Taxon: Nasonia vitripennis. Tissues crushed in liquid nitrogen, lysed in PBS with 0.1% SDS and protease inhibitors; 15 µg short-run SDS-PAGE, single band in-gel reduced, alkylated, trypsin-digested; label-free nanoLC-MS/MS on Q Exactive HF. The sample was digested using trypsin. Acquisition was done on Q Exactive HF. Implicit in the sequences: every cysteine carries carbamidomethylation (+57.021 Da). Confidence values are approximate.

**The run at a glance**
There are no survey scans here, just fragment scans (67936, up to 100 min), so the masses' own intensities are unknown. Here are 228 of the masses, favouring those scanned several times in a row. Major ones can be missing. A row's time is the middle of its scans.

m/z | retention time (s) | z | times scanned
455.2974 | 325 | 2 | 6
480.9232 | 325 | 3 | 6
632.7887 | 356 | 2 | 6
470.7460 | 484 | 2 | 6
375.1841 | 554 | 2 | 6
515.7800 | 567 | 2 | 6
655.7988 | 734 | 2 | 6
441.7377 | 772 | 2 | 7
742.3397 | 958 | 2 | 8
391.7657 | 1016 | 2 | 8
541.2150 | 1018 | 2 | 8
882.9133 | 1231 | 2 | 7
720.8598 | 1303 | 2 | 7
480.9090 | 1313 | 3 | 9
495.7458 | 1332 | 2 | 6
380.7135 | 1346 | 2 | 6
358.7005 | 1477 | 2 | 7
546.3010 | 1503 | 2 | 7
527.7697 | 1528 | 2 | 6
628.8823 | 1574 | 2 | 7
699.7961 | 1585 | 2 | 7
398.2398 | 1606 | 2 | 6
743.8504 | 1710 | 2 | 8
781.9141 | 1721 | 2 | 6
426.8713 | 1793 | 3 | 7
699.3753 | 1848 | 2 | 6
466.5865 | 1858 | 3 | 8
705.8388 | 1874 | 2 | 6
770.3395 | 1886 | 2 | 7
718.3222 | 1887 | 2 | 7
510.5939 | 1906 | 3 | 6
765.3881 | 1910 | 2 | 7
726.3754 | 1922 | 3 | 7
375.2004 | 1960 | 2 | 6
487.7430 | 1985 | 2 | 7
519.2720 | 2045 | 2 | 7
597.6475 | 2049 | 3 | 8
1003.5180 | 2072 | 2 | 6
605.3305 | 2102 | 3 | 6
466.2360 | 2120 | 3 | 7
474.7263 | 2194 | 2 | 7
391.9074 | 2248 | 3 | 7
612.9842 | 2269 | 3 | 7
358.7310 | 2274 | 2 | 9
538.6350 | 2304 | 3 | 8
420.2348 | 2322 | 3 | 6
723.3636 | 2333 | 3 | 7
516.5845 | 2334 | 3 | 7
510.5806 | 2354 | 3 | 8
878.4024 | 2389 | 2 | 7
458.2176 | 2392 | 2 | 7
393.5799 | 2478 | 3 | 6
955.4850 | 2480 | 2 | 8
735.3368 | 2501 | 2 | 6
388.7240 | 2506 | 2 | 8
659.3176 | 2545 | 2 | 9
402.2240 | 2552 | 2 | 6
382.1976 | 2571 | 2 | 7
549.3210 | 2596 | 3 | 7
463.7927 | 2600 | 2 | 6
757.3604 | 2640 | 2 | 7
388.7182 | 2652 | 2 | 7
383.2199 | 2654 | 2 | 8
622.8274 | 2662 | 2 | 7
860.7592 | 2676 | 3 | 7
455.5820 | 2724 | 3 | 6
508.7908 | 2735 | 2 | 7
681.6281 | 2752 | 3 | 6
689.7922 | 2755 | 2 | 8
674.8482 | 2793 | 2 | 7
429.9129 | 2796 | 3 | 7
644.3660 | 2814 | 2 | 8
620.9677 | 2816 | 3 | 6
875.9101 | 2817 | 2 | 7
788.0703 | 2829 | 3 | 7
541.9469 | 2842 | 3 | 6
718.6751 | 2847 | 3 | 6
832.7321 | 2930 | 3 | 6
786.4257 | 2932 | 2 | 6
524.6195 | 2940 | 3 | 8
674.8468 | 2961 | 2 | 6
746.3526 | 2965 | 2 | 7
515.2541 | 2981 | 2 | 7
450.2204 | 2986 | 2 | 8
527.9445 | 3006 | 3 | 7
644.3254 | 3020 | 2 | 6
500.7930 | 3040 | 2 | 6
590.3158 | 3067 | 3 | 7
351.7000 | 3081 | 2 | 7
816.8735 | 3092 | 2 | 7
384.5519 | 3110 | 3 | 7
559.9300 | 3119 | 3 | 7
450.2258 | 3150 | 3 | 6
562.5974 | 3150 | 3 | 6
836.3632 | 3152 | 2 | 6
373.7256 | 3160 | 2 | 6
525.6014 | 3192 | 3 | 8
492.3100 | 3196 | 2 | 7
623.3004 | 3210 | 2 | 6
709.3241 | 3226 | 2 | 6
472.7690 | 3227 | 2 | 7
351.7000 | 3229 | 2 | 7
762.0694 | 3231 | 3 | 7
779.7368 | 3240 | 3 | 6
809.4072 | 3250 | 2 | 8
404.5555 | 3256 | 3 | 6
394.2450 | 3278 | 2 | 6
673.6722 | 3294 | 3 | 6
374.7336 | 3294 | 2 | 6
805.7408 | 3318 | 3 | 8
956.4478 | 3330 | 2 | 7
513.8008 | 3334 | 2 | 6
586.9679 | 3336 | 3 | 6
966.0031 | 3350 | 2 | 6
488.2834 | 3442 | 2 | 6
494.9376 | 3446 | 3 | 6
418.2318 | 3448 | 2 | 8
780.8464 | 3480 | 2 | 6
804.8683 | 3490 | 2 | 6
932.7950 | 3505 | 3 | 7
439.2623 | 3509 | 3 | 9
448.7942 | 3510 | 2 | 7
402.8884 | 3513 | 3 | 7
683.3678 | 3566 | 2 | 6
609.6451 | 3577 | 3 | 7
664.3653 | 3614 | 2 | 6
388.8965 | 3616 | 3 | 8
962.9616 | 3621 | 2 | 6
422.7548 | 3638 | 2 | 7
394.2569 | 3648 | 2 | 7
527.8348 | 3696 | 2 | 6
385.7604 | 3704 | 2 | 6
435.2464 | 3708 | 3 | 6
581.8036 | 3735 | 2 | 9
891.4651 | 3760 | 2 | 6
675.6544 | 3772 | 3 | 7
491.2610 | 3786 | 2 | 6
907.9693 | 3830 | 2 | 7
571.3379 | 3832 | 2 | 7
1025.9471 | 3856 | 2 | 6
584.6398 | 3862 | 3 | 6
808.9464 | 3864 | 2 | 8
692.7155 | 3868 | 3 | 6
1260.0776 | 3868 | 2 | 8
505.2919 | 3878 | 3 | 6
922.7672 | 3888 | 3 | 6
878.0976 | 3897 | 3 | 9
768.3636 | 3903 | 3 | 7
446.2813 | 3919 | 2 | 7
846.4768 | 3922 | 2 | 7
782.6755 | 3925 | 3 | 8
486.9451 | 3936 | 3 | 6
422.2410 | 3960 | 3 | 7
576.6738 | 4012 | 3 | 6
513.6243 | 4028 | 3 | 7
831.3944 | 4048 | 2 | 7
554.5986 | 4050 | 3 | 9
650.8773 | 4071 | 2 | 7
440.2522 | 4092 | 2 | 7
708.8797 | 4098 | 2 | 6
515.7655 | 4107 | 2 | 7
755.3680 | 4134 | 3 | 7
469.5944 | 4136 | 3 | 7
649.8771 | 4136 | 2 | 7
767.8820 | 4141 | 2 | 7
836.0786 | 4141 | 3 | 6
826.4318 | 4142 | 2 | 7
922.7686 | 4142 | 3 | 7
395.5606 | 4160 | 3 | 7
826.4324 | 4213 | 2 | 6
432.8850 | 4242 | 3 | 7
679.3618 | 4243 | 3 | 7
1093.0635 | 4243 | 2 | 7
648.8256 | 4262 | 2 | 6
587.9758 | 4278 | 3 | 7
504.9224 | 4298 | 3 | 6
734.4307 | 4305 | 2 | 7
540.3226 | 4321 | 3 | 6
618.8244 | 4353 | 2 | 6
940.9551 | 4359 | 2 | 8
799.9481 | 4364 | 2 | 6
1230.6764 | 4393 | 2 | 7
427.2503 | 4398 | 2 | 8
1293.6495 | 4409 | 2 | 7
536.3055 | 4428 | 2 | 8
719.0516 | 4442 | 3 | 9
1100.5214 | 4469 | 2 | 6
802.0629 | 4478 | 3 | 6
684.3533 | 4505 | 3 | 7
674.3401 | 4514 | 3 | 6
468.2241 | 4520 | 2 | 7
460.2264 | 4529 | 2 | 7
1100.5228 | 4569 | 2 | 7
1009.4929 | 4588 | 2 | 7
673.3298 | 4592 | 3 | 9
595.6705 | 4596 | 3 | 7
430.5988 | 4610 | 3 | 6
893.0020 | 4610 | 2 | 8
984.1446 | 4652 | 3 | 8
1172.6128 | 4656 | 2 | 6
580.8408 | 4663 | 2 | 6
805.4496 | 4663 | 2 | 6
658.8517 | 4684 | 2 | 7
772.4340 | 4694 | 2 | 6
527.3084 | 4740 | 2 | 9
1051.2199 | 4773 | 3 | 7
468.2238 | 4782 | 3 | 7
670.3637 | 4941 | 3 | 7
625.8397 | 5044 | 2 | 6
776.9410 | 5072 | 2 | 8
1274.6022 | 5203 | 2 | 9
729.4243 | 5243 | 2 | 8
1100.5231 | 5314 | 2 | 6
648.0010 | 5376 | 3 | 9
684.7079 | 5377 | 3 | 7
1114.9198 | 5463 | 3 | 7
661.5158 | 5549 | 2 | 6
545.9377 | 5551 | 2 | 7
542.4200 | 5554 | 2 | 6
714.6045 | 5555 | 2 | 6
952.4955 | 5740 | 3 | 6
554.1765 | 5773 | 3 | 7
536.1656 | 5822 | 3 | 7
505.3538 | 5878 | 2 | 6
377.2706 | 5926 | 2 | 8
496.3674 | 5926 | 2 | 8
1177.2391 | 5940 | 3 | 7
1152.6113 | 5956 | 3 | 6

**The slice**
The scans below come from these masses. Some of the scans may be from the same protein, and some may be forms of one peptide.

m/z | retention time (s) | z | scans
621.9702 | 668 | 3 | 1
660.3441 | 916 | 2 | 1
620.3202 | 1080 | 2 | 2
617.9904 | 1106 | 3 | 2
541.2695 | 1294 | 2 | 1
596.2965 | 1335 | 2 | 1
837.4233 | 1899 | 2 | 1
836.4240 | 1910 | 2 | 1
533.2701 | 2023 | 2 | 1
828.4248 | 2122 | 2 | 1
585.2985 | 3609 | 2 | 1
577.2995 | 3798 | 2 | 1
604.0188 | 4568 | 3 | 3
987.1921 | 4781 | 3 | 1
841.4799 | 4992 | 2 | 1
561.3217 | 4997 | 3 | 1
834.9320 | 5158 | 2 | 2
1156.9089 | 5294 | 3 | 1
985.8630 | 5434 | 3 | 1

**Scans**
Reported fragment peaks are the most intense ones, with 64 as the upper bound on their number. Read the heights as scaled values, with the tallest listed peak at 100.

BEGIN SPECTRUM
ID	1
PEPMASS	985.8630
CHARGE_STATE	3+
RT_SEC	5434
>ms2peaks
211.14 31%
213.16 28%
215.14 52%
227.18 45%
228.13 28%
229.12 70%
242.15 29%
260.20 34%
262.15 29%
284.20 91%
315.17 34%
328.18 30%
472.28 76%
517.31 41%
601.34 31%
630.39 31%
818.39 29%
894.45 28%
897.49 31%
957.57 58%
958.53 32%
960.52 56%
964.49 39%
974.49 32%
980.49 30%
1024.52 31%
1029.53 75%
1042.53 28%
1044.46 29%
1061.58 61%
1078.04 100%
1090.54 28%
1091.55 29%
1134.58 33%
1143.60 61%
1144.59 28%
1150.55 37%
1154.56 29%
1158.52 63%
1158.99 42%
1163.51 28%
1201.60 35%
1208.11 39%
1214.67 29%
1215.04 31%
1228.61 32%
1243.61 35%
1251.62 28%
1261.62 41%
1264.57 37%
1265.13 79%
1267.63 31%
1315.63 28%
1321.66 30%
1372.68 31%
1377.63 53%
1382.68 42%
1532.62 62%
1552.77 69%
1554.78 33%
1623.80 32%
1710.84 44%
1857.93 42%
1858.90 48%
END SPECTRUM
Match: GIILTSTLPTVFSAGLDIMEMYKPDIK via the M+2 peak - 99%
From: Enoyl-CoA delta isomerase 1, mitochondrial (A0A7M7Q8H0)
Fragment annotation: 1078.04 = y19^2 | 284.20 = b3 | 472.28 = y4 | 1029.53 = y18^2 | 1552.77 = y13 | 1710.84 = y15 | 1382.68 = y11 | 1857.93 = y16 | 260.20 = y2 | 1134.58 = y20^2 | 1228.61 = y22^2 | 1623.80 = y14 | 1267.63 = y10 | 242.15 = internal-AGL | 1154.56 = y9

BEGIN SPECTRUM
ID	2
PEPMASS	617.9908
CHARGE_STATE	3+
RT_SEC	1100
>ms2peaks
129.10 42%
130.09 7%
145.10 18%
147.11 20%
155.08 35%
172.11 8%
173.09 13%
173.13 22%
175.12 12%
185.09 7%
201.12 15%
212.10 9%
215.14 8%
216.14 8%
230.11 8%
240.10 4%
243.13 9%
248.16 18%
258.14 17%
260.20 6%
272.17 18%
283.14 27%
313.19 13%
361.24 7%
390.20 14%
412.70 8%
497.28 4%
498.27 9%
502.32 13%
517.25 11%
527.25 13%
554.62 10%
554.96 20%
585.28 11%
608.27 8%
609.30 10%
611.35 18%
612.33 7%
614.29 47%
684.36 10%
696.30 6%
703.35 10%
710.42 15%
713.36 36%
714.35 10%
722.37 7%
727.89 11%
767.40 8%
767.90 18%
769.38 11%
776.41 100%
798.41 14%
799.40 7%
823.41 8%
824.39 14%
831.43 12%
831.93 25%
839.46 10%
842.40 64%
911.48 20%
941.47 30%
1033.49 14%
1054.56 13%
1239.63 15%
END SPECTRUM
Match: ATQPSKGQLVEVSHNEK - 99%
From: Enoyl-CoA delta isomerase 1, mitochondrial (A0A7M7Q8H0)
Fragment annotation: 776.41 = y14^2 | 842.40 = y7 | 614.29 = y5 | 129.10 = y1-18 | 713.36 = y6 | 155.08 = b2-18 | 941.47 = y8 | 283.14 = b3-18 | 831.93 = y15-17^2 | 147.11 = y1 | 911.48 = b9 | 767.90 = y14-17^2 | 145.10 = a2 | 258.14 = y2-18 | 1239.63 = y11 | 798.41 = b8 | 390.20 = y3 | 824.39 = y7-18 | 527.25 = y4 | 173.09 = b2 | 1054.56 = y9 | 313.19 = internal-PSK | 831.43 = y15-18^2 | 727.89 = y13^2 | 684.36 = y12^2 | 498.27 = internal-PSKGQ | 212.10 = internal-TQ-18 | 412.70 = y7-18^2 | 767.40 = y14-18^2 | 230.11 = internal-TQ | 216.14 = internal-SK | 130.09 = y1-17 | 185.09 = internal-PS | 497.28 = b10-17^2

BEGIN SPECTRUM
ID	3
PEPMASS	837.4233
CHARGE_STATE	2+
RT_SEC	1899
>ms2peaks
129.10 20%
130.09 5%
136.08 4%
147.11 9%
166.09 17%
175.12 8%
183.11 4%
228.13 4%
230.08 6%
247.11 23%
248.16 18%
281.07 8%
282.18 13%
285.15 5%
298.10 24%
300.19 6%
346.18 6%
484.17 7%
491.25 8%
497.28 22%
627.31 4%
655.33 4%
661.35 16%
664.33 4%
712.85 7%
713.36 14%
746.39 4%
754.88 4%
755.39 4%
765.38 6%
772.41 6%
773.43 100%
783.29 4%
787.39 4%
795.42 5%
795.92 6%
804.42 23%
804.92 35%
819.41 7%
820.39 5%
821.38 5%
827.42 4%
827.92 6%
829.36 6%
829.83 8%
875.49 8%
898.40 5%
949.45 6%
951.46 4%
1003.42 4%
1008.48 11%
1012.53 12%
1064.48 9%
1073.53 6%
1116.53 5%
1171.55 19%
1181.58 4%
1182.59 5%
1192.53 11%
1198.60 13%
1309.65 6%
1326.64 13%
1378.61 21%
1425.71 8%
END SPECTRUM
Match: VM(ox)VQGEHTIGLNETK via the M+2 peak - 99%
From: Enoyl-CoA delta isomerase 1, mitochondrial (A0A7M7Q8H0)
Fragment annotation: 804.92 = p-64^2 isotope | 247.11 = b2 | 804.42 = p-64^2 | 129.10 = y1-18 | 248.16 = y2 | 661.35 = y6 | 713.36 = y13^2 | 1326.64 = y12 | 282.18 = b3-64 | 1198.60 = y11 | 1012.53 = y9 | 147.11 = y1 | 1425.71 = y13 | 875.49 = y8 | 491.25 = y4 | 712.85 = b13^2 | 346.18 = b3 | 1309.65 = y12-17 | 827.92 = p-17^2 | 285.15 = internal-VQG | 130.09 = y1-17 | 898.40 = b8 | 1182.59 = b11 isotope | 655.33 = y12-17^2 | 183.11 = b2-64 | 827.42 = p-18^2 | 1181.58 = b11

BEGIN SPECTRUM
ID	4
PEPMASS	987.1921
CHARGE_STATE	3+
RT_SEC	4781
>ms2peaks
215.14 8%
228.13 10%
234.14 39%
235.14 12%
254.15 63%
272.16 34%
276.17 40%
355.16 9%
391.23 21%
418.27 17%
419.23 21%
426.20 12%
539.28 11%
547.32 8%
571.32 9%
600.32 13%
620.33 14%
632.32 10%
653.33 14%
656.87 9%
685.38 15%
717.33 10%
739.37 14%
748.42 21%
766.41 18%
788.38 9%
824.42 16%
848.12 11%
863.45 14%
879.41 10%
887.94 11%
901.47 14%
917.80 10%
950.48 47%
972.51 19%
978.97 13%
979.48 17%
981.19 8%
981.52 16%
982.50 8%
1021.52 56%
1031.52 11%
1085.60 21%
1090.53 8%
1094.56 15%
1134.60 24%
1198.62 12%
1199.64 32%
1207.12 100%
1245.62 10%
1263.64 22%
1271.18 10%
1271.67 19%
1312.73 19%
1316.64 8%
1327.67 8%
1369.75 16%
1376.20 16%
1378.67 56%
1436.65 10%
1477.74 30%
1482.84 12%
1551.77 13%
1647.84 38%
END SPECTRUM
Match: GTLFKPQEALNIGLVDELASDKSDAISK - 99%
From: Enoyl-CoA delta isomerase 1, mitochondrial (A0A7M7Q8H0)
Fragment annotation: 1207.12 = y23^2 | 254.15 = b3-18 | 1378.67 = y13 | 1021.52 = y10 | 950.48 = y9 | 276.17 = internal-FK | 234.14 = y2 | 1647.84 = y16 | 272.16 = b3 | 1199.64 = b11 | 1477.74 = y14 | 1134.60 = y11 | 1263.64 = y12 | 748.42 = y7 | 1085.60 = b10 | 419.23 = b4 | 391.23 = a4 | 972.51 = b9 | 1312.73 = b12 | 1271.67 = b24^2 | 418.27 = y4 | 981.52 = p-17^3 | 824.42 = y16^2 | 1369.75 = b13 | 685.38 = b13^2 | 1094.56 = y21^2 | 863.45 = y8 | 620.33 = y6 | 901.47 = b8 | 653.33 = internal-PQEALN | 739.37 = y14^2 | 600.32 = b11^2 | 1198.62 = y23-17^2 | 1482.84 = b14 | 426.20 = internal-PQEA | 539.28 = internal-PQEAL | 228.13 = internal-LN | 1245.62 = y12-18 | 1271.18 = y24^2 | 632.32 = y12^2 | 656.87 = b12^2 | 355.16 = internal-PQE | 547.32 = b5 | 981.19 = p-18^3 | 215.14 = internal-TL

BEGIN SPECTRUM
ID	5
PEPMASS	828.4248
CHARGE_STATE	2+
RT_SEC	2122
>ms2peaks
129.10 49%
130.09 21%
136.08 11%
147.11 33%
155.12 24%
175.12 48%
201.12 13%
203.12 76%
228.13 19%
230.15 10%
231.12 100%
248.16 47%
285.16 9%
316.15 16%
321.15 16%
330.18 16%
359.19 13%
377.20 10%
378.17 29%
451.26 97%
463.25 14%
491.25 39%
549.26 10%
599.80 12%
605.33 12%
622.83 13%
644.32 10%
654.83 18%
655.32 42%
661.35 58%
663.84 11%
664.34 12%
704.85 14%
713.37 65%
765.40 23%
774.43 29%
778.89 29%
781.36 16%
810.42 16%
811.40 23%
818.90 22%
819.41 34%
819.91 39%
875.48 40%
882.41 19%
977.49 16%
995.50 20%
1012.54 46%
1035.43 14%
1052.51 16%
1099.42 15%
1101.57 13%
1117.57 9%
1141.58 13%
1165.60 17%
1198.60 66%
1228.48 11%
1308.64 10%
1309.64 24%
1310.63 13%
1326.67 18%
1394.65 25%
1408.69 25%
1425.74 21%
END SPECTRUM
Match: VMVQGEHTIGLNETK - 99%
From: Enoyl-CoA delta isomerase 1, mitochondrial (A0A7M7Q8H0)
Fragment annotation: 231.12 = b2 | 203.12 = a2 | 1198.60 = y11 | 713.37 = y13^2 | 661.35 = y6 | 129.10 = y1-18 | 248.16 = y2 | 1012.54 = y9 | 655.32 = y12-17^2 | 875.48 = y8 | 491.25 = y4 | 819.91 = p-17^2 | 819.41 = p-18^2 | 147.11 = y1 | 774.43 = y7 | 778.89 = y14^2 | 1408.69 = b13 | 1309.64 = y12-17 | 1425.74 = y13 | 130.09 = y1-17 | 995.50 = b9 | 228.13 = internal-VQ | 882.41 = b8 | 654.83 = y12-18^2 | 1326.67 = y12 | 1165.60 = b11 | 977.49 = b9-18 | 781.36 = b7 | 1052.51 = b10 | 330.18 = b3 | 704.85 = b13^2 | 1141.58 = y10 | 359.19 = y3-18 | 664.34 = y12^2 isotope | 599.80 = y11^2 | 663.84 = y12^2 | 1308.64 = y12-18 | 377.20 = y3 | 644.32 = b6 | 230.15 = y2-18 | 285.16 = internal-VQG

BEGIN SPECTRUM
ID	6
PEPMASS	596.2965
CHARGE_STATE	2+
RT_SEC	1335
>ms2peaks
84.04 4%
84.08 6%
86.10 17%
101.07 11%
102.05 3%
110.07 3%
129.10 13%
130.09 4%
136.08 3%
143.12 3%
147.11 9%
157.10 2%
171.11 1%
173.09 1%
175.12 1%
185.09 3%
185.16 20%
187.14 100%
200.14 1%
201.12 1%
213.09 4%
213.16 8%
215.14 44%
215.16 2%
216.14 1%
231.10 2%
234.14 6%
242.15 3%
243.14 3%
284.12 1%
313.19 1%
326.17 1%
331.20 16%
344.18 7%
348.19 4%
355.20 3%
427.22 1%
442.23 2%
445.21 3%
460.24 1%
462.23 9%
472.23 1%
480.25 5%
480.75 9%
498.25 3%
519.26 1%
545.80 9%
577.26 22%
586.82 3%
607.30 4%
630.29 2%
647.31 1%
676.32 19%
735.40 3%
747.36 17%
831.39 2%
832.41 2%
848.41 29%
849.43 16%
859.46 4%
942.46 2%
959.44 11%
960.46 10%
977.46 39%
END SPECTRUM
Match: TLETAVDNNSK - 99%
From: Enoyl-CoA delta isomerase 1, mitochondrial (A0A7M7Q8H0)
Fragment annotation: 187.14 = a2 | 215.14 = b2 | 977.46 = y9 | 848.41 = y8 | 577.26 = y5 | 676.32 = y6 | 86.10 = imm(L/I) | 747.36 = y7 | 129.10 = y1-18 | 959.44 = y9-18 | 462.23 = y4 | 147.11 = y1 | 344.18 = b3 | 84.08 = imm(K-17) | 234.14 = y2 | 130.09 = y1-17 | 213.09 = internal-ET-18 | 84.04 = imm(E-18) | 348.19 = y3 | 143.12 = internal-AV-28 | 243.14 = internal-LE | 102.05 = imm(E) | 498.25 = b5-18 | 231.10 = internal-ET | 173.09 = internal-TA | 326.17 = b3-18 | 171.11 = internal-AV | 427.22 = b4-18
Probable co-eluting peptide: VLQNKFEPSK, charge 2, m/z 595.33; its peaks: 213.16 = b2 | 331.20 = y3 | 460.24 = y4 | 607.30 = y5 | 735.40 = y6 | 859.46 = b7

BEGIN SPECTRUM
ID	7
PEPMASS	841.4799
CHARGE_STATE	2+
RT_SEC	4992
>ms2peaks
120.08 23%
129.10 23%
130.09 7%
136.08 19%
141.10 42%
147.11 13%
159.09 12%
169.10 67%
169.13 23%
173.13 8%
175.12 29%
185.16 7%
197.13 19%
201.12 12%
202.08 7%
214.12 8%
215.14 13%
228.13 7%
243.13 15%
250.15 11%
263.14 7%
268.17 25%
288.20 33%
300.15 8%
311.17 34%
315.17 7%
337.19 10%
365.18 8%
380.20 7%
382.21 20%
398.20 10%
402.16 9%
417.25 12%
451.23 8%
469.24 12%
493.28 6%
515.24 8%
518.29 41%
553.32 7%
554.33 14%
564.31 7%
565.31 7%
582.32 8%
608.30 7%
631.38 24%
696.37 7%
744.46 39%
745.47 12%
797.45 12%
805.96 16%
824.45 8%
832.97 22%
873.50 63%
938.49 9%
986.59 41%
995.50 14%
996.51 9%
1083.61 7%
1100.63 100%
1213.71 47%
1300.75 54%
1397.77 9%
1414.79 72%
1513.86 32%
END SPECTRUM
Match: APVNSLNLELITELR - 99%
From: Enoyl-CoA delta isomerase 1, mitochondrial (A0A7M7Q8H0)
Fragment annotation: 1100.63 = y9 | 1414.79 = y12 | 169.10 = b2 | 873.50 = y7 | 1300.75 = y11 | 1213.71 = y10 | 141.10 = a2 | 986.59 = y8 | 518.29 = y4 | 744.46 = y6 | 311.17 = internal-PVN | 288.20 = y2 | 1513.86 = y13 | 175.12 = y1 | 268.17 = b3 | 631.38 = y5 | 169.13 = internal-PV-28 | 832.97 = p-17^2 | 382.21 = b4 | 197.13 = internal-PV | 805.96 = y14^2 | 243.13 = internal-LE | 554.33 = a6 | 215.14 = internal-IT | 417.25 = y3 | 469.24 = b5 | 201.12 = internal-SL | 797.45 = y14-17^2 | 250.15 = b3-18 | 398.20 = internal-PVNS | 1397.77 = y12-17 | 938.49 = b9 | 451.23 = b5-18 | 173.13 = internal-SL-28 | 582.32 = b6 | 214.12 = internal-VN | 365.18 = b4-17 | 564.31 = b6-18 | 315.17 = internal-NSL | 696.37 = b7 | 202.08 = internal-NS | 228.13 = internal-LN

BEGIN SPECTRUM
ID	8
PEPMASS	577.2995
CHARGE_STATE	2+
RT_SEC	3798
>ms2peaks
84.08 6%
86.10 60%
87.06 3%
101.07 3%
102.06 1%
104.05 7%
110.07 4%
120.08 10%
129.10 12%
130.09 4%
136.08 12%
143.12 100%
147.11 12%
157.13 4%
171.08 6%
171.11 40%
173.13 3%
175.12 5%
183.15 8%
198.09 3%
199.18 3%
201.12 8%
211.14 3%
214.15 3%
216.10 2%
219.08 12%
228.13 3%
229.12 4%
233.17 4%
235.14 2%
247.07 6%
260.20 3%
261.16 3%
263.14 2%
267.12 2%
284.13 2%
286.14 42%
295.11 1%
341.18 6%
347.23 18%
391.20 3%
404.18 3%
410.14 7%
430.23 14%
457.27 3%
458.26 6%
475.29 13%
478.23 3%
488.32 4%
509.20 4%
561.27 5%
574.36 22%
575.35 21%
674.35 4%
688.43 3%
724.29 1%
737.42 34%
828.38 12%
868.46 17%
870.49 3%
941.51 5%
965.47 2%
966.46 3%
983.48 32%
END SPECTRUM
Match: GLDMYVQSLK - 99%
From: Enoyl-CoA delta isomerase 1, mitochondrial (A0A7M7Q8H0)
Fragment annotation: 143.12 = a2 | 86.10 = imm(L/I) | 286.14 = b3 | 171.11 = b2 | 737.42 = y6 | 983.48 = y8 | 574.36 = y5 | 347.23 = y3 | 868.46 = y7 | 475.29 = y4 | 136.08 = imm(Y) | 147.11 = y1 | 129.10 = y1-18 | 219.08 = internal-DM-28 | 201.12 = internal-SL | 410.14 = internal-DMY | 104.05 = imm(M) | 458.26 = y4-17 | 84.08 = imm(K-17) | 247.07 = internal-DM | 229.12 = internal-LD | 130.09 = y1-17 | 509.20 = internal-DMYV | 457.27 = y4-18 | 260.20 = y2 | 173.13 = internal-SL-28 | 101.07 = imm(Q) | 228.13 = internal-VQ | 478.23 = internal-YVQS | 966.46 = y8-17 | 391.20 = internal-YVQ | 198.09 = internal-QS-18 | 267.12 = internal-MY-28 | 965.47 = y8-18 | 216.10 = internal-QS | 235.14 = internal-YV-28 | 263.14 = internal-YV | 295.11 = internal-MY
Probable co-eluting peptide: ALRDEGADLLIMPGEK, charge 3, m/z 576.64; its peaks: 430.23 = y4 | 561.27 = y5 | 674.35 = y6 | 828.38 = b8

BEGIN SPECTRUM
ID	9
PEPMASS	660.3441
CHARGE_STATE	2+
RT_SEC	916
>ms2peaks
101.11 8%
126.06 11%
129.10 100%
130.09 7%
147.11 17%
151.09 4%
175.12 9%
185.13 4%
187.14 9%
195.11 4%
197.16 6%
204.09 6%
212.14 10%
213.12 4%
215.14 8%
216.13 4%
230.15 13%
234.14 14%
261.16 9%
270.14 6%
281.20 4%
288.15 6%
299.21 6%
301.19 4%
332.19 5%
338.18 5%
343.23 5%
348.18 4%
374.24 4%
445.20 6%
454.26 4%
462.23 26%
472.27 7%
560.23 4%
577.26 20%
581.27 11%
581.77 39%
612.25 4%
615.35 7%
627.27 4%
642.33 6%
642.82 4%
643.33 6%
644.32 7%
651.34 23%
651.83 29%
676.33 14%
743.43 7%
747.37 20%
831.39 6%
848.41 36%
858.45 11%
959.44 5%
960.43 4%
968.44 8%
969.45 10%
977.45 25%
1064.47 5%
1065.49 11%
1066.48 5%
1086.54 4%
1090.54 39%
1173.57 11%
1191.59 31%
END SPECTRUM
Relative to scan 6, this peptide measures about 128.10 Da heavier. The peaks in common include scan 6's y2, y3, y4, y5, y6, y7, y8 and y9. Moved by the same mass: that scan's b2 to 343.23 (b3 here), b3 to 472.27 (b4 here).
Match: KTLETAVDNNSK - 99%
From: Enoyl-CoA delta isomerase 1, mitochondrial (A0A7M7Q8H0)
Fragment annotation: 129.10 = y1-18 | 1090.54 = y10 | 848.41 = y8 | 1191.59 = y11 | 651.83 = p-17^2 | 462.23 = y4 | 977.45 = y9 | 651.34 = p-18^2 | 747.37 = y7 | 577.26 = y5 | 147.11 = y1 | 676.33 = y6 | 234.14 = y2 | 230.15 = b2 | 1173.57 = b11 | 858.45 = b8 | 212.14 = b2-18 | 187.14 = internal-TL-28 | 215.14 = internal-TL | 101.11 = a1 | 472.27 = b4 | 743.43 = b7 | 130.09 = y1-17 | 445.20 = y4-17 | 831.39 = y8-17 | 959.44 = y9-18 | 343.23 = b3 | 348.18 = y3 | 213.12 = b2-17 | 960.43 = y9-17 | 454.26 = b4-18 | 216.13 = y2-18 | 560.23 = y5-17 | 1086.54 = b10

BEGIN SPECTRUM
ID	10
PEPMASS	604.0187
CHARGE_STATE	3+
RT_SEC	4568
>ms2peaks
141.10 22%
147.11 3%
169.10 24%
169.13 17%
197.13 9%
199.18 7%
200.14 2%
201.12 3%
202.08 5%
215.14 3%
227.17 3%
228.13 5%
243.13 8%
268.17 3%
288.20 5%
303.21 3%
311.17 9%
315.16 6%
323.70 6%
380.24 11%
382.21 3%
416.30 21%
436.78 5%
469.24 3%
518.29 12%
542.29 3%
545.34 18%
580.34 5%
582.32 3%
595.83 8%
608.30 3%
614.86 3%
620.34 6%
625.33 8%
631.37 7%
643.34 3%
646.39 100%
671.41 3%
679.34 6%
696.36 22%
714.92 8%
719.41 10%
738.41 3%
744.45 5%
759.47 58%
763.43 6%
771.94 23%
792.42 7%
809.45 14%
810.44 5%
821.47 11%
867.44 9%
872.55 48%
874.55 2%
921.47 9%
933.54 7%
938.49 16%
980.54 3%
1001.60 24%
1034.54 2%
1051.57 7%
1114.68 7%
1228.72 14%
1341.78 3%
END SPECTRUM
Against scan 7, this peptide measures about 128.09 Da heavier. Recurring here: that scan's b2, b3, b4, b5, b6, b7 and b9. Shifted by that mass: scan 7's y1 to 303.21 (y2 here), y2 to 416.30 (y3 here), y3 to 545.34 (y4 here), y4 to 646.39 (y5 here), y5 to 759.47 (y6 here).
Match: APVNSLNLELITELRK - 99%
From: Enoyl-CoA delta isomerase 1, mitochondrial (A0A7M7Q8H0)
Fragment annotation: 646.39 = y5 | 759.47 = y6 | 872.55 = y7 | 1001.60 = y8 | 169.10 = b2 | 771.94 = y13^2 | 141.10 = a2 | 696.36 = b7 | 416.30 = y3 | 545.34 = y4 | 169.13 = internal-PV-28 | 938.49 = b9 | 809.45 = b8 | 1228.72 = y10 | 380.24 = y6^2 | 821.47 = y14^2 | 921.47 = b9-17 | 311.17 = internal-PVN | 197.13 = internal-PV | 625.33 = internal-PVNSLN | 714.92 = y12^2 | 243.13 = internal-LE | 1114.68 = y9 | 199.18 = internal-LI-28 | 1051.57 = b10 | 792.42 = b8-17 | 763.43 = y13-17^2 | 679.34 = b7-17 | 323.70 = y5^2 | 315.16 = internal-NSL | 228.13 = internal-LN | 202.08 = internal-NS | 436.78 = y7^2 | 580.34 = y15^3 | 215.14 = internal-IT | 147.11 = y1 | 201.12 = internal-SL | 469.24 = b5 | 582.32 = b6 | 268.17 = b3 | 382.21 = b4 | 227.17 = internal-LI | 671.41 = y11^2 | 303.21 = y2 | 200.14 = y3-17^2 | 1034.54 = b10-17

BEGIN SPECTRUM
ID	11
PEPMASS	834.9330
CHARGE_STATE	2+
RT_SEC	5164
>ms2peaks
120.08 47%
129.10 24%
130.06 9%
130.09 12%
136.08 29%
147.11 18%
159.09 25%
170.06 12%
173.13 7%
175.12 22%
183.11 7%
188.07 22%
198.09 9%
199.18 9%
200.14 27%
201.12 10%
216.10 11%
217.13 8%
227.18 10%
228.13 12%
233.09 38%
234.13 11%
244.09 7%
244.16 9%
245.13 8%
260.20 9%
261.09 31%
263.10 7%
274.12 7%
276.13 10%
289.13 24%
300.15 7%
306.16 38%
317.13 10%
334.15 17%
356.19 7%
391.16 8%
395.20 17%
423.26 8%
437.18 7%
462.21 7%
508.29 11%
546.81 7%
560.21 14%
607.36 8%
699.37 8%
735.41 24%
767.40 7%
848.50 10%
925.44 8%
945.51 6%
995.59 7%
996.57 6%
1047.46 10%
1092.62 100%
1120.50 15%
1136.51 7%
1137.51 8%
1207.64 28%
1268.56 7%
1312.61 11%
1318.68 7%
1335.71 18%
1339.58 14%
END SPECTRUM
Match: WFQDPFIQVIGYR - 99%
From: Enoyl-CoA delta isomerase 1, mitochondrial (A0A7M7Q8H0)
Fragment annotation: 1092.62 = y9 | 120.08 = imm(F) | 306.16 = a2 | 136.08 = imm(Y) | 1207.64 = y10 | 200.14 = internal-QV-28 | 159.09 = imm(W) | 735.41 = y6 | 175.12 = y1 | 1335.71 = y11 | 334.15 = b2 | 395.20 = y3 | 560.21 = b4-17 | 228.13 = internal-QV | 216.10 = internal-QD-28 | 508.29 = y4 | 848.50 = y7 | 276.13 = internal-FQ | 217.13 = internal-PF-28 | 607.36 = y5 | 245.13 = internal-PF | 546.81 = y9^2 | 995.59 = y8 | 462.21 = b3 | 1318.68 = y11-17 | 244.09 = internal-QD

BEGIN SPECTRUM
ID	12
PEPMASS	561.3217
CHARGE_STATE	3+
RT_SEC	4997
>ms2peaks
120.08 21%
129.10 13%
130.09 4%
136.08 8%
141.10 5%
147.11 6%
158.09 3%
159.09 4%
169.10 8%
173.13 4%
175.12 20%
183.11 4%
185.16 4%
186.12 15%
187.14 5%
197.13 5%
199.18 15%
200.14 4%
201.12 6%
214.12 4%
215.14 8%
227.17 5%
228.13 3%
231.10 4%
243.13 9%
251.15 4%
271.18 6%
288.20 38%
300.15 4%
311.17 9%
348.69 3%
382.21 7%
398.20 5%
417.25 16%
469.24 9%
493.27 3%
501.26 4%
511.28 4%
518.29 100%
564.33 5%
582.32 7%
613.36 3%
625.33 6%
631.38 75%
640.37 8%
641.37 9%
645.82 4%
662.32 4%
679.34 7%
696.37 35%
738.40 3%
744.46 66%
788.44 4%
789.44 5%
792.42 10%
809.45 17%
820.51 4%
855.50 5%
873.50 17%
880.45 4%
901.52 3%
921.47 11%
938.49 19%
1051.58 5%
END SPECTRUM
The same neutral mass as scan 7, at another charge and at about the same time. Recurring here: that scan's b9, y1, y2, y3, y4, y5, y6 and y7.
Match: APVNSLNLELITELR - 99%
From: Enoyl-CoA delta isomerase 1, mitochondrial (A0A7M7Q8H0)
Fragment annotation: 518.29 = y4 | 631.38 = y5 | 744.46 = y6 | 288.20 = y2 | 696.37 = b7 | 175.12 = y1 | 938.49 = b9 | 809.45 = b8 | 873.50 = y7 | 417.25 = y3 | 186.12 = internal-VN-28 | 199.18 = internal-LI-28 | 921.47 = b9-17 | 792.42 = b8-17 | 243.13 = internal-LE | 469.24 = b5 | 311.17 = internal-PVN | 215.14 = internal-IT | 169.10 = b2 | 679.34 = b7-17 | 382.21 = b4 | 582.32 = b6 | 271.18 = y2-17 | 201.12 = internal-SL | 625.33 = internal-PVNSLN | 197.13 = internal-PV | 227.17 = internal-LI | 855.50 = y7-18 | 1051.58 = b10 | 398.20 = internal-PVNS | 141.10 = a2 | 187.14 = internal-IT-28 | 231.10 = internal-TE | 183.11 = internal-SL-18 | 200.14 = internal-LN-28 | 501.26 = y4-17 | 173.13 = internal-SL-28 | 214.12 = internal-VN | 158.09 = y1-17 | 228.13 = internal-LN

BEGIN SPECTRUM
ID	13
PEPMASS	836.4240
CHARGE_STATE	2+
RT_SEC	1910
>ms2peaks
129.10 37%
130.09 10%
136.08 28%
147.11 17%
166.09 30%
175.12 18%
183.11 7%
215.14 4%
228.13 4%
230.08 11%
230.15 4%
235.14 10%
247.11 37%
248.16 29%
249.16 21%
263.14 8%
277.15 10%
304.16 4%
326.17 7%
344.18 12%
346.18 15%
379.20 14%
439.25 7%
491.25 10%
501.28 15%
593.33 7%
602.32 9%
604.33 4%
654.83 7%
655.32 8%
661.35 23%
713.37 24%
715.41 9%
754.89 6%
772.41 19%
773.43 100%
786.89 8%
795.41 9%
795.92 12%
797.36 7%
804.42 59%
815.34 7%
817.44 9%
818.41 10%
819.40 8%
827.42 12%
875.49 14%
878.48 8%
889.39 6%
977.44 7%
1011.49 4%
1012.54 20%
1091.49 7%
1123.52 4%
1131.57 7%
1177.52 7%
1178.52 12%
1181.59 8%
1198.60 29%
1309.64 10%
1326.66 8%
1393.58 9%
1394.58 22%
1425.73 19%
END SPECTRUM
Relative to scan 5, this peptide measures about 16.00 Da heavier. Recurring here: that scan's y4, y6, y8, y9, y11, y12, y13 and y13^2. Shifted by that mass: scan 5's b2 to 247.11, b3 to 346.18, b7 to 797.36, b9 to 1011.49, b11 to 1181.59.
Match: VM(ox)VQGEHTIGLNETK - 99%
From: Enoyl-CoA delta isomerase 1, mitochondrial (A0A7M7Q8H0)
Fragment annotation: 804.42 = p-64^2 | 247.11 = b2 | 129.10 = y1-18 | 248.16 = y2 | 1198.60 = y11 | 713.37 = y13^2 | 661.35 = y6 | 1012.54 = y9 | 1425.73 = y13 | 147.11 = y1 | 346.18 = b3 | 875.49 = y8 | 379.20 = y7-17^2 | 827.42 = p-18^2 | 130.09 = y1-17 | 1309.64 = y12-17 | 491.25 = y4 | 655.32 = y12-17^2 | 1326.66 = y12 | 1181.59 = b11 | 786.89 = y14^2 | 183.11 = b2-64 | 797.36 = b7 | 654.83 = y12-18^2 | 754.89 = y14-64^2 | 230.15 = y2-18 | 604.33 = y5 | 1011.49 = b9

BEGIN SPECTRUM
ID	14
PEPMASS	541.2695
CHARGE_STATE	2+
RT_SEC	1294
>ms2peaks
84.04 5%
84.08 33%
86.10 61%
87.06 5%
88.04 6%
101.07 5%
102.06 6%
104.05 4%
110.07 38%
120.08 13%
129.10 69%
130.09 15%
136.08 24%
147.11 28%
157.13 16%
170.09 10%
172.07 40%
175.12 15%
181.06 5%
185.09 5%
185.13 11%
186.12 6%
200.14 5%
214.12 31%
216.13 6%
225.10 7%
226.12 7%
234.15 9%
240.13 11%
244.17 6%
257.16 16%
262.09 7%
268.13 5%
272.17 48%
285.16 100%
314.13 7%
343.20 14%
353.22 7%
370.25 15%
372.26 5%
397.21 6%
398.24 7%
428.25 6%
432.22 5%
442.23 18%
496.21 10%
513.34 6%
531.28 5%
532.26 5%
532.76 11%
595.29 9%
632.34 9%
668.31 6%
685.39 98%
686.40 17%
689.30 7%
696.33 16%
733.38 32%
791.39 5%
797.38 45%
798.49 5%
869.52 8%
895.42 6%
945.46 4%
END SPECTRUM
Match: NGITTVSM(ox)SR - 99%
From: Enoyl-CoA delta isomerase 1, mitochondrial (A0A7M7Q8H0)
Fragment annotation: 285.16 = b3 | 86.10 = imm(L/I) | 797.38 = y7 | 172.07 = b2 | 733.38 = y7-64 | 696.33 = y6 | 257.16 = a3 | 175.12 = y1 | 496.21 = y4 | 632.34 = y6-64 | 595.29 = y5 | 268.13 = b3-17 | 432.22 = y4-64 | 532.26 = p-18^2 | 87.06 = a1 | 104.05 = imm(M)

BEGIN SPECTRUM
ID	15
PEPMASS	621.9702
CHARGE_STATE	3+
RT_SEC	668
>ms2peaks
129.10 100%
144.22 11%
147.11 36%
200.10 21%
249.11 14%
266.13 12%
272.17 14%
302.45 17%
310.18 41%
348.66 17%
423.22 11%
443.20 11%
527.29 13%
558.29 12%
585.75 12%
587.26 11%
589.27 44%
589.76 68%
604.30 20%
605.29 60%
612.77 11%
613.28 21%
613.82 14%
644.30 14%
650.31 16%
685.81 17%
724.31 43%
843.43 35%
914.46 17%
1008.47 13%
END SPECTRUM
Match: NRGDGSHPISHETVKTE - 90%
From: Fatty acid desaturase domain-containing protein (100114997, A0A7M7GAP9)
Fragment annotation: 724.31 = b7 | 843.43 = y7 | 685.81 = b13-18^2 | 249.11 = y2 | 644.30 = b12^2 | 587.26 = b6 | 443.20 = b4

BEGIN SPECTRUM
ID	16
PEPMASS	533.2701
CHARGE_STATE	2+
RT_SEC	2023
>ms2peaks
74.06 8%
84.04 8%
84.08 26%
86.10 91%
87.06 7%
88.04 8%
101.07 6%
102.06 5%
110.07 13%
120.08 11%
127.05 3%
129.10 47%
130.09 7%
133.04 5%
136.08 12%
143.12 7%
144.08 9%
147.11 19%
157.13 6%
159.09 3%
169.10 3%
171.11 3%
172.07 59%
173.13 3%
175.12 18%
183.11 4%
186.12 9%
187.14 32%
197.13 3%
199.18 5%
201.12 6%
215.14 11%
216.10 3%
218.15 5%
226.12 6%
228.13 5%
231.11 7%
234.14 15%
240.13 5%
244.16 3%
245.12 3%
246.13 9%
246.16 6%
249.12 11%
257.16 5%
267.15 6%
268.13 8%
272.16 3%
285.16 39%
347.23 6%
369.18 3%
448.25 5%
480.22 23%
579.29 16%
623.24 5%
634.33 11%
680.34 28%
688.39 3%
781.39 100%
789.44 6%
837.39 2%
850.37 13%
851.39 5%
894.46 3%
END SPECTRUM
Relative to scan 14, this peptide measures about 16.00 Da lighter. Recurring here: that scan's b2, b3 and y1. Moved by the same mass: that scan's y4 to 480.22, y5 to 579.29, y6 to 680.34, y7 to 781.39.
Match: NGITTVSMSR - 99%
From: Enoyl-CoA delta isomerase 1, mitochondrial (A0A7M7Q8H0)
Fragment annotation: 781.39 = y7 | 86.10 = imm(L/I) | 172.07 = b2 | 285.16 = b3 | 187.14 = internal-IT-28 | 680.34 = y6 | 480.22 = y4 | 175.12 = y1 | 579.29 = y5 | 215.14 = internal-IT | 144.08 = a2 | 268.13 = b3-17 | 74.06 = imm(T) | 143.12 = internal-GI-28 | 87.06 = a1 | 267.15 = b3-18 | 201.12 = internal-TV | 257.16 = a3 | 183.11 = internal-TV-18 | 173.13 = internal-TV-28 | 894.46 = y8 | 245.12 = y2-17 | 171.11 = internal-GI | 369.18 = b4-17 | 197.13 = internal-IT-18

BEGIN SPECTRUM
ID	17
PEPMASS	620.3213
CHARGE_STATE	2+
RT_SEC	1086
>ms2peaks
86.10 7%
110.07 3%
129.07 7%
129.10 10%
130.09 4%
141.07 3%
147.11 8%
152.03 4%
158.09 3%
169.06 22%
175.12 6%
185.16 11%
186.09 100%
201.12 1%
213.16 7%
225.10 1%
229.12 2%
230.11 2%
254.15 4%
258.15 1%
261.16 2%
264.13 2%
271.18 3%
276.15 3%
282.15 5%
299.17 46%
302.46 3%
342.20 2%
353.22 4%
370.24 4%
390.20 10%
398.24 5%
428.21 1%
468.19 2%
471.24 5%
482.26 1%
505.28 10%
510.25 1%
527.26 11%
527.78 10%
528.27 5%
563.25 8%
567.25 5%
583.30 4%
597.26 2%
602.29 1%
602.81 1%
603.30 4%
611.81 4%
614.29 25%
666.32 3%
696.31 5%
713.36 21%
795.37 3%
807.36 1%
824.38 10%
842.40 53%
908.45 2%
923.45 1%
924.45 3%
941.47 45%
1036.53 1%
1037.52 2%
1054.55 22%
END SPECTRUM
Compared with scan 2, this peptide measures about 612.32 Da lighter. Shared peaks include scan 2's y1, y3, y4, y5, y6, y7, y8 and y9. Shifted by that mass: that scan's b8 to 186.09 (b2 here), b9 to 299.17 (b3 here).
Match: GQLVEVSHNEK - 99%
From: Enoyl-CoA delta isomerase 1, mitochondrial (A0A7M7Q8H0)
Fragment annotation: 186.09 = b2 | 842.40 = y7 | 299.17 = b3 | 941.47 = y8 | 614.29 = y5 | 1054.55 = y9 | 169.06 = b2-17 | 713.36 = y6 | 527.26 = y4 | 185.16 = internal-LV-28 | 527.78 = y9^2 | 824.38 = y7-18 | 129.10 = y1-18 | 390.20 = y3 | 147.11 = y1 | 86.10 = imm(L/I) | 213.16 = internal-LV | 282.15 = b3-17 | 398.24 = b4 | 471.24 = y8^2 | 370.24 = a4 | 611.81 = p-17^2 | 130.09 = y1-17 | 583.30 = y10-17^2 | 110.07 = imm(H) | 271.18 = a3 | 158.09 = a2 | 276.15 = y2 | 1037.52 = y9-17 | 342.20 = internal-LVE | 597.26 = y5-17 | 468.19 = internal-SHNE | 229.12 = internal-VE | 201.12 = internal-VE-28 | 1036.53 = y9-18 | 923.45 = y8-18 | 225.10 = internal-SH | 258.15 = y2-18 | 510.25 = b5-17

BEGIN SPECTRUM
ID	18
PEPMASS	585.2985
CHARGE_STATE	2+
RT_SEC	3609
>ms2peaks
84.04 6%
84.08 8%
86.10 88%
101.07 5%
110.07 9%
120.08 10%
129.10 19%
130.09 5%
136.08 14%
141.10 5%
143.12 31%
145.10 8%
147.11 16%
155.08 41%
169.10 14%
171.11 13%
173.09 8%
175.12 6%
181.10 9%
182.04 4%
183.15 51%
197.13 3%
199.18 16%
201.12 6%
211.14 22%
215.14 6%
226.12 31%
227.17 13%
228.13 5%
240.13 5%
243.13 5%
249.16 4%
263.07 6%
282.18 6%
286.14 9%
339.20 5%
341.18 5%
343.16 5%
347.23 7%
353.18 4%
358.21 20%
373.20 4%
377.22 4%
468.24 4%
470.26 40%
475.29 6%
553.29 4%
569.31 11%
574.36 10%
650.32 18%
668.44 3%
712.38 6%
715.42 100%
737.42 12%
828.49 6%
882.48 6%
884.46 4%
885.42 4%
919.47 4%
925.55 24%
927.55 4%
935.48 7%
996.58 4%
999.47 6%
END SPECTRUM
Against scan 8, this peptide measures about 16.00 Da heavier. Recurring here: scan 8's b2, b3, y1, y3, y4, y5 and y6. Moved by the same mass: scan 8's y7 to 884.46, y8 to 999.47.
Match: GLDM(ox)YVQSLK - 99%
From: Enoyl-CoA delta isomerase 1, mitochondrial (A0A7M7Q8H0)
Fragment annotation: 86.10 = imm(L/I) | 143.12 = a2 | 129.10 = y1-18 | 147.11 = y1 | 136.08 = imm(Y) | 171.11 = b2 | 737.42 = y6 | 574.36 = y5 | 286.14 = b3 | 84.08 = imm(K-17) | 347.23 = y3 | 935.48 = y8-64 | 475.29 = y4 | 999.47 = y8 | 84.04 = imm(Q-17) | 101.07 = imm(Q) | 130.09 = y1-17 | 884.46 = y7
Probable co-eluting peptide: ATAPIPGALMVK, charge 2, m/z 584.84; its peaks: 173.09 = b2 | 341.18 = b4 | 377.22 = y3 | 715.42 = y7 | 925.55 = y9

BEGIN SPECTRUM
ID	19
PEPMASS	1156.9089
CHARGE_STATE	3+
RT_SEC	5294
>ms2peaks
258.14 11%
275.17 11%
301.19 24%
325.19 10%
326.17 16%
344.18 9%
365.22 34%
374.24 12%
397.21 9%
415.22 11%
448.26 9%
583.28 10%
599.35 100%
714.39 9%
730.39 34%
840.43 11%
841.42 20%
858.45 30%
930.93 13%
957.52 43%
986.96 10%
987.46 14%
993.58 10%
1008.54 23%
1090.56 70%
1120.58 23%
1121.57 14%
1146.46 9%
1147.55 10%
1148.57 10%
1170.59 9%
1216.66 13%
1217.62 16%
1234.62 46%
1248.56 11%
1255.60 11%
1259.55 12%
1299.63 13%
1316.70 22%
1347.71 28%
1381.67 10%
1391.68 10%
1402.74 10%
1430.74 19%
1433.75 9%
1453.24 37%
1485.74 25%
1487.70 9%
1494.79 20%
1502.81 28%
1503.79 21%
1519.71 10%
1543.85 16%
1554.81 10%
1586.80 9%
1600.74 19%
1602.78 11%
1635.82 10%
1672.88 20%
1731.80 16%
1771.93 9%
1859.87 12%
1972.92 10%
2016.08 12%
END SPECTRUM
Match: ETLAWLEGNREWDMQLFLNYVQMPQVQK via the M+2 peak - 99%
From: Enoyl-CoA delta isomerase 1, mitochondrial (A0A7M7Q8H0)
Fragment annotation: 599.35 = y5 | 1234.62 = y10 | 957.52 = y8 | 730.39 = y6 | 858.45 = y7 | 1347.71 = y11 | 1120.58 = y9 | 1494.79 = y12 | 841.42 = y7-17 | 1600.74 = b13 | 326.17 = b3-18 | 1731.80 = b14 | 987.46 = b16^2 isotope | 1299.63 = b11 | 374.24 = y3 | 415.22 = b4 | 1255.60 = b20^2 | 275.17 = y2 | 258.14 = y2-17 | 1972.92 = b16 | 325.19 = internal-PQV | 583.28 = b5-18 | 986.96 = b16^2 | 1170.59 = b10 | 397.21 = b4-18 | 714.39 = b6 | 344.18 = b3

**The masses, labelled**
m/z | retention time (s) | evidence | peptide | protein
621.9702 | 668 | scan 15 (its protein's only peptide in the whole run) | NRGDGSHPISHETVKTE | Fatty acid desaturase domain-containing protein (A0A7M7GAP9) (rests on one peptide)
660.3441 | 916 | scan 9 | KTLETAVDNNSK | Enoyl-CoA delta isomerase 1, mitochondrial (A0A7M7Q8H0)
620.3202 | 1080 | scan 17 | GQLVEVSHNEK | Enoyl-CoA delta isomerase 1, mitochondrial (A0A7M7Q8H0)
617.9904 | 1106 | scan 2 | ATQPSKGQLVEVSHNEK | Enoyl-CoA delta isomerase 1, mitochondrial (A0A7M7Q8H0)
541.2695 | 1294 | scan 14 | NGITTVSM(ox)SR | Enoyl-CoA delta isomerase 1, mitochondrial (A0A7M7Q8H0)
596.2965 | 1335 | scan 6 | TLETAVDNNSK | Enoyl-CoA delta isomerase 1, mitochondrial (A0A7M7Q8H0)
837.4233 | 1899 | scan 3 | VM(ox)VQGEHTIGLNETK via the M+2 peak | Enoyl-CoA delta isomerase 1, mitochondrial (A0A7M7Q8H0)
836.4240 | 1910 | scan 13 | VM(ox)VQGEHTIGLNETK | Enoyl-CoA delta isomerase 1, mitochondrial (A0A7M7Q8H0)
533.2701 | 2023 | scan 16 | NGITTVSMSR | Enoyl-CoA delta isomerase 1, mitochondrial (A0A7M7Q8H0)
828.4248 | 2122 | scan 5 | VMVQGEHTIGLNETK | Enoyl-CoA delta isomerase 1, mitochondrial (A0A7M7Q8H0)
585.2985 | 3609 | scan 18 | GLDM(ox)YVQSLK | Enoyl-CoA delta isomerase 1, mitochondrial (A0A7M7Q8H0)
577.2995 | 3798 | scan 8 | GLDMYVQSLK | Enoyl-CoA delta isomerase 1, mitochondrial (A0A7M7Q8H0)
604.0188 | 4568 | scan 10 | APVNSLNLELITELRK | Enoyl-CoA delta isomerase 1, mitochondrial (A0A7M7Q8H0)
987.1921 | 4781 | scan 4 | GTLFKPQEALNIGLVDELASDKSDAISK | Enoyl-CoA delta isomerase 1, mitochondrial (A0A7M7Q8H0)
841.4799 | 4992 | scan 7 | APVNSLNLELITELR | Enoyl-CoA delta isomerase 1, mitochondrial (A0A7M7Q8H0)
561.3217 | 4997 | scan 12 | APVNSLNLELITELR | Enoyl-CoA delta isomerase 1, mitochondrial (A0A7M7Q8H0)
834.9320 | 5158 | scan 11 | WFQDPFIQVIGYR | Enoyl-CoA delta isomerase 1, mitochondrial (A0A7M7Q8H0)
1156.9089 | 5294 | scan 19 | ETLAWLEGNREWDMQLFLNYVQMPQVQK via the M+2 peak | Enoyl-CoA delta isomerase 1, mitochondrial (A0A7M7Q8H0)
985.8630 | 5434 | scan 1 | GIILTSTLPTVFSAGLDIMEMYKPDIK via the M+2 peak | Enoyl-CoA delta isomerase 1, mitochondrial (A0A7M7Q8H0)

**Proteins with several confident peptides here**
- Scans 1, 2, 3, 4, 5, 6, 7, 8, 9, 10, 11, 12, 13, 14, 16, 17, 18 and 19: 13 peptides of Enoyl-CoA delta isomerase 1, mitochondrial (A0A7M7Q8H0). These scans cover residues 46-126, 172-186, 194-206, 215-242 and 268-305 of its 309 residues.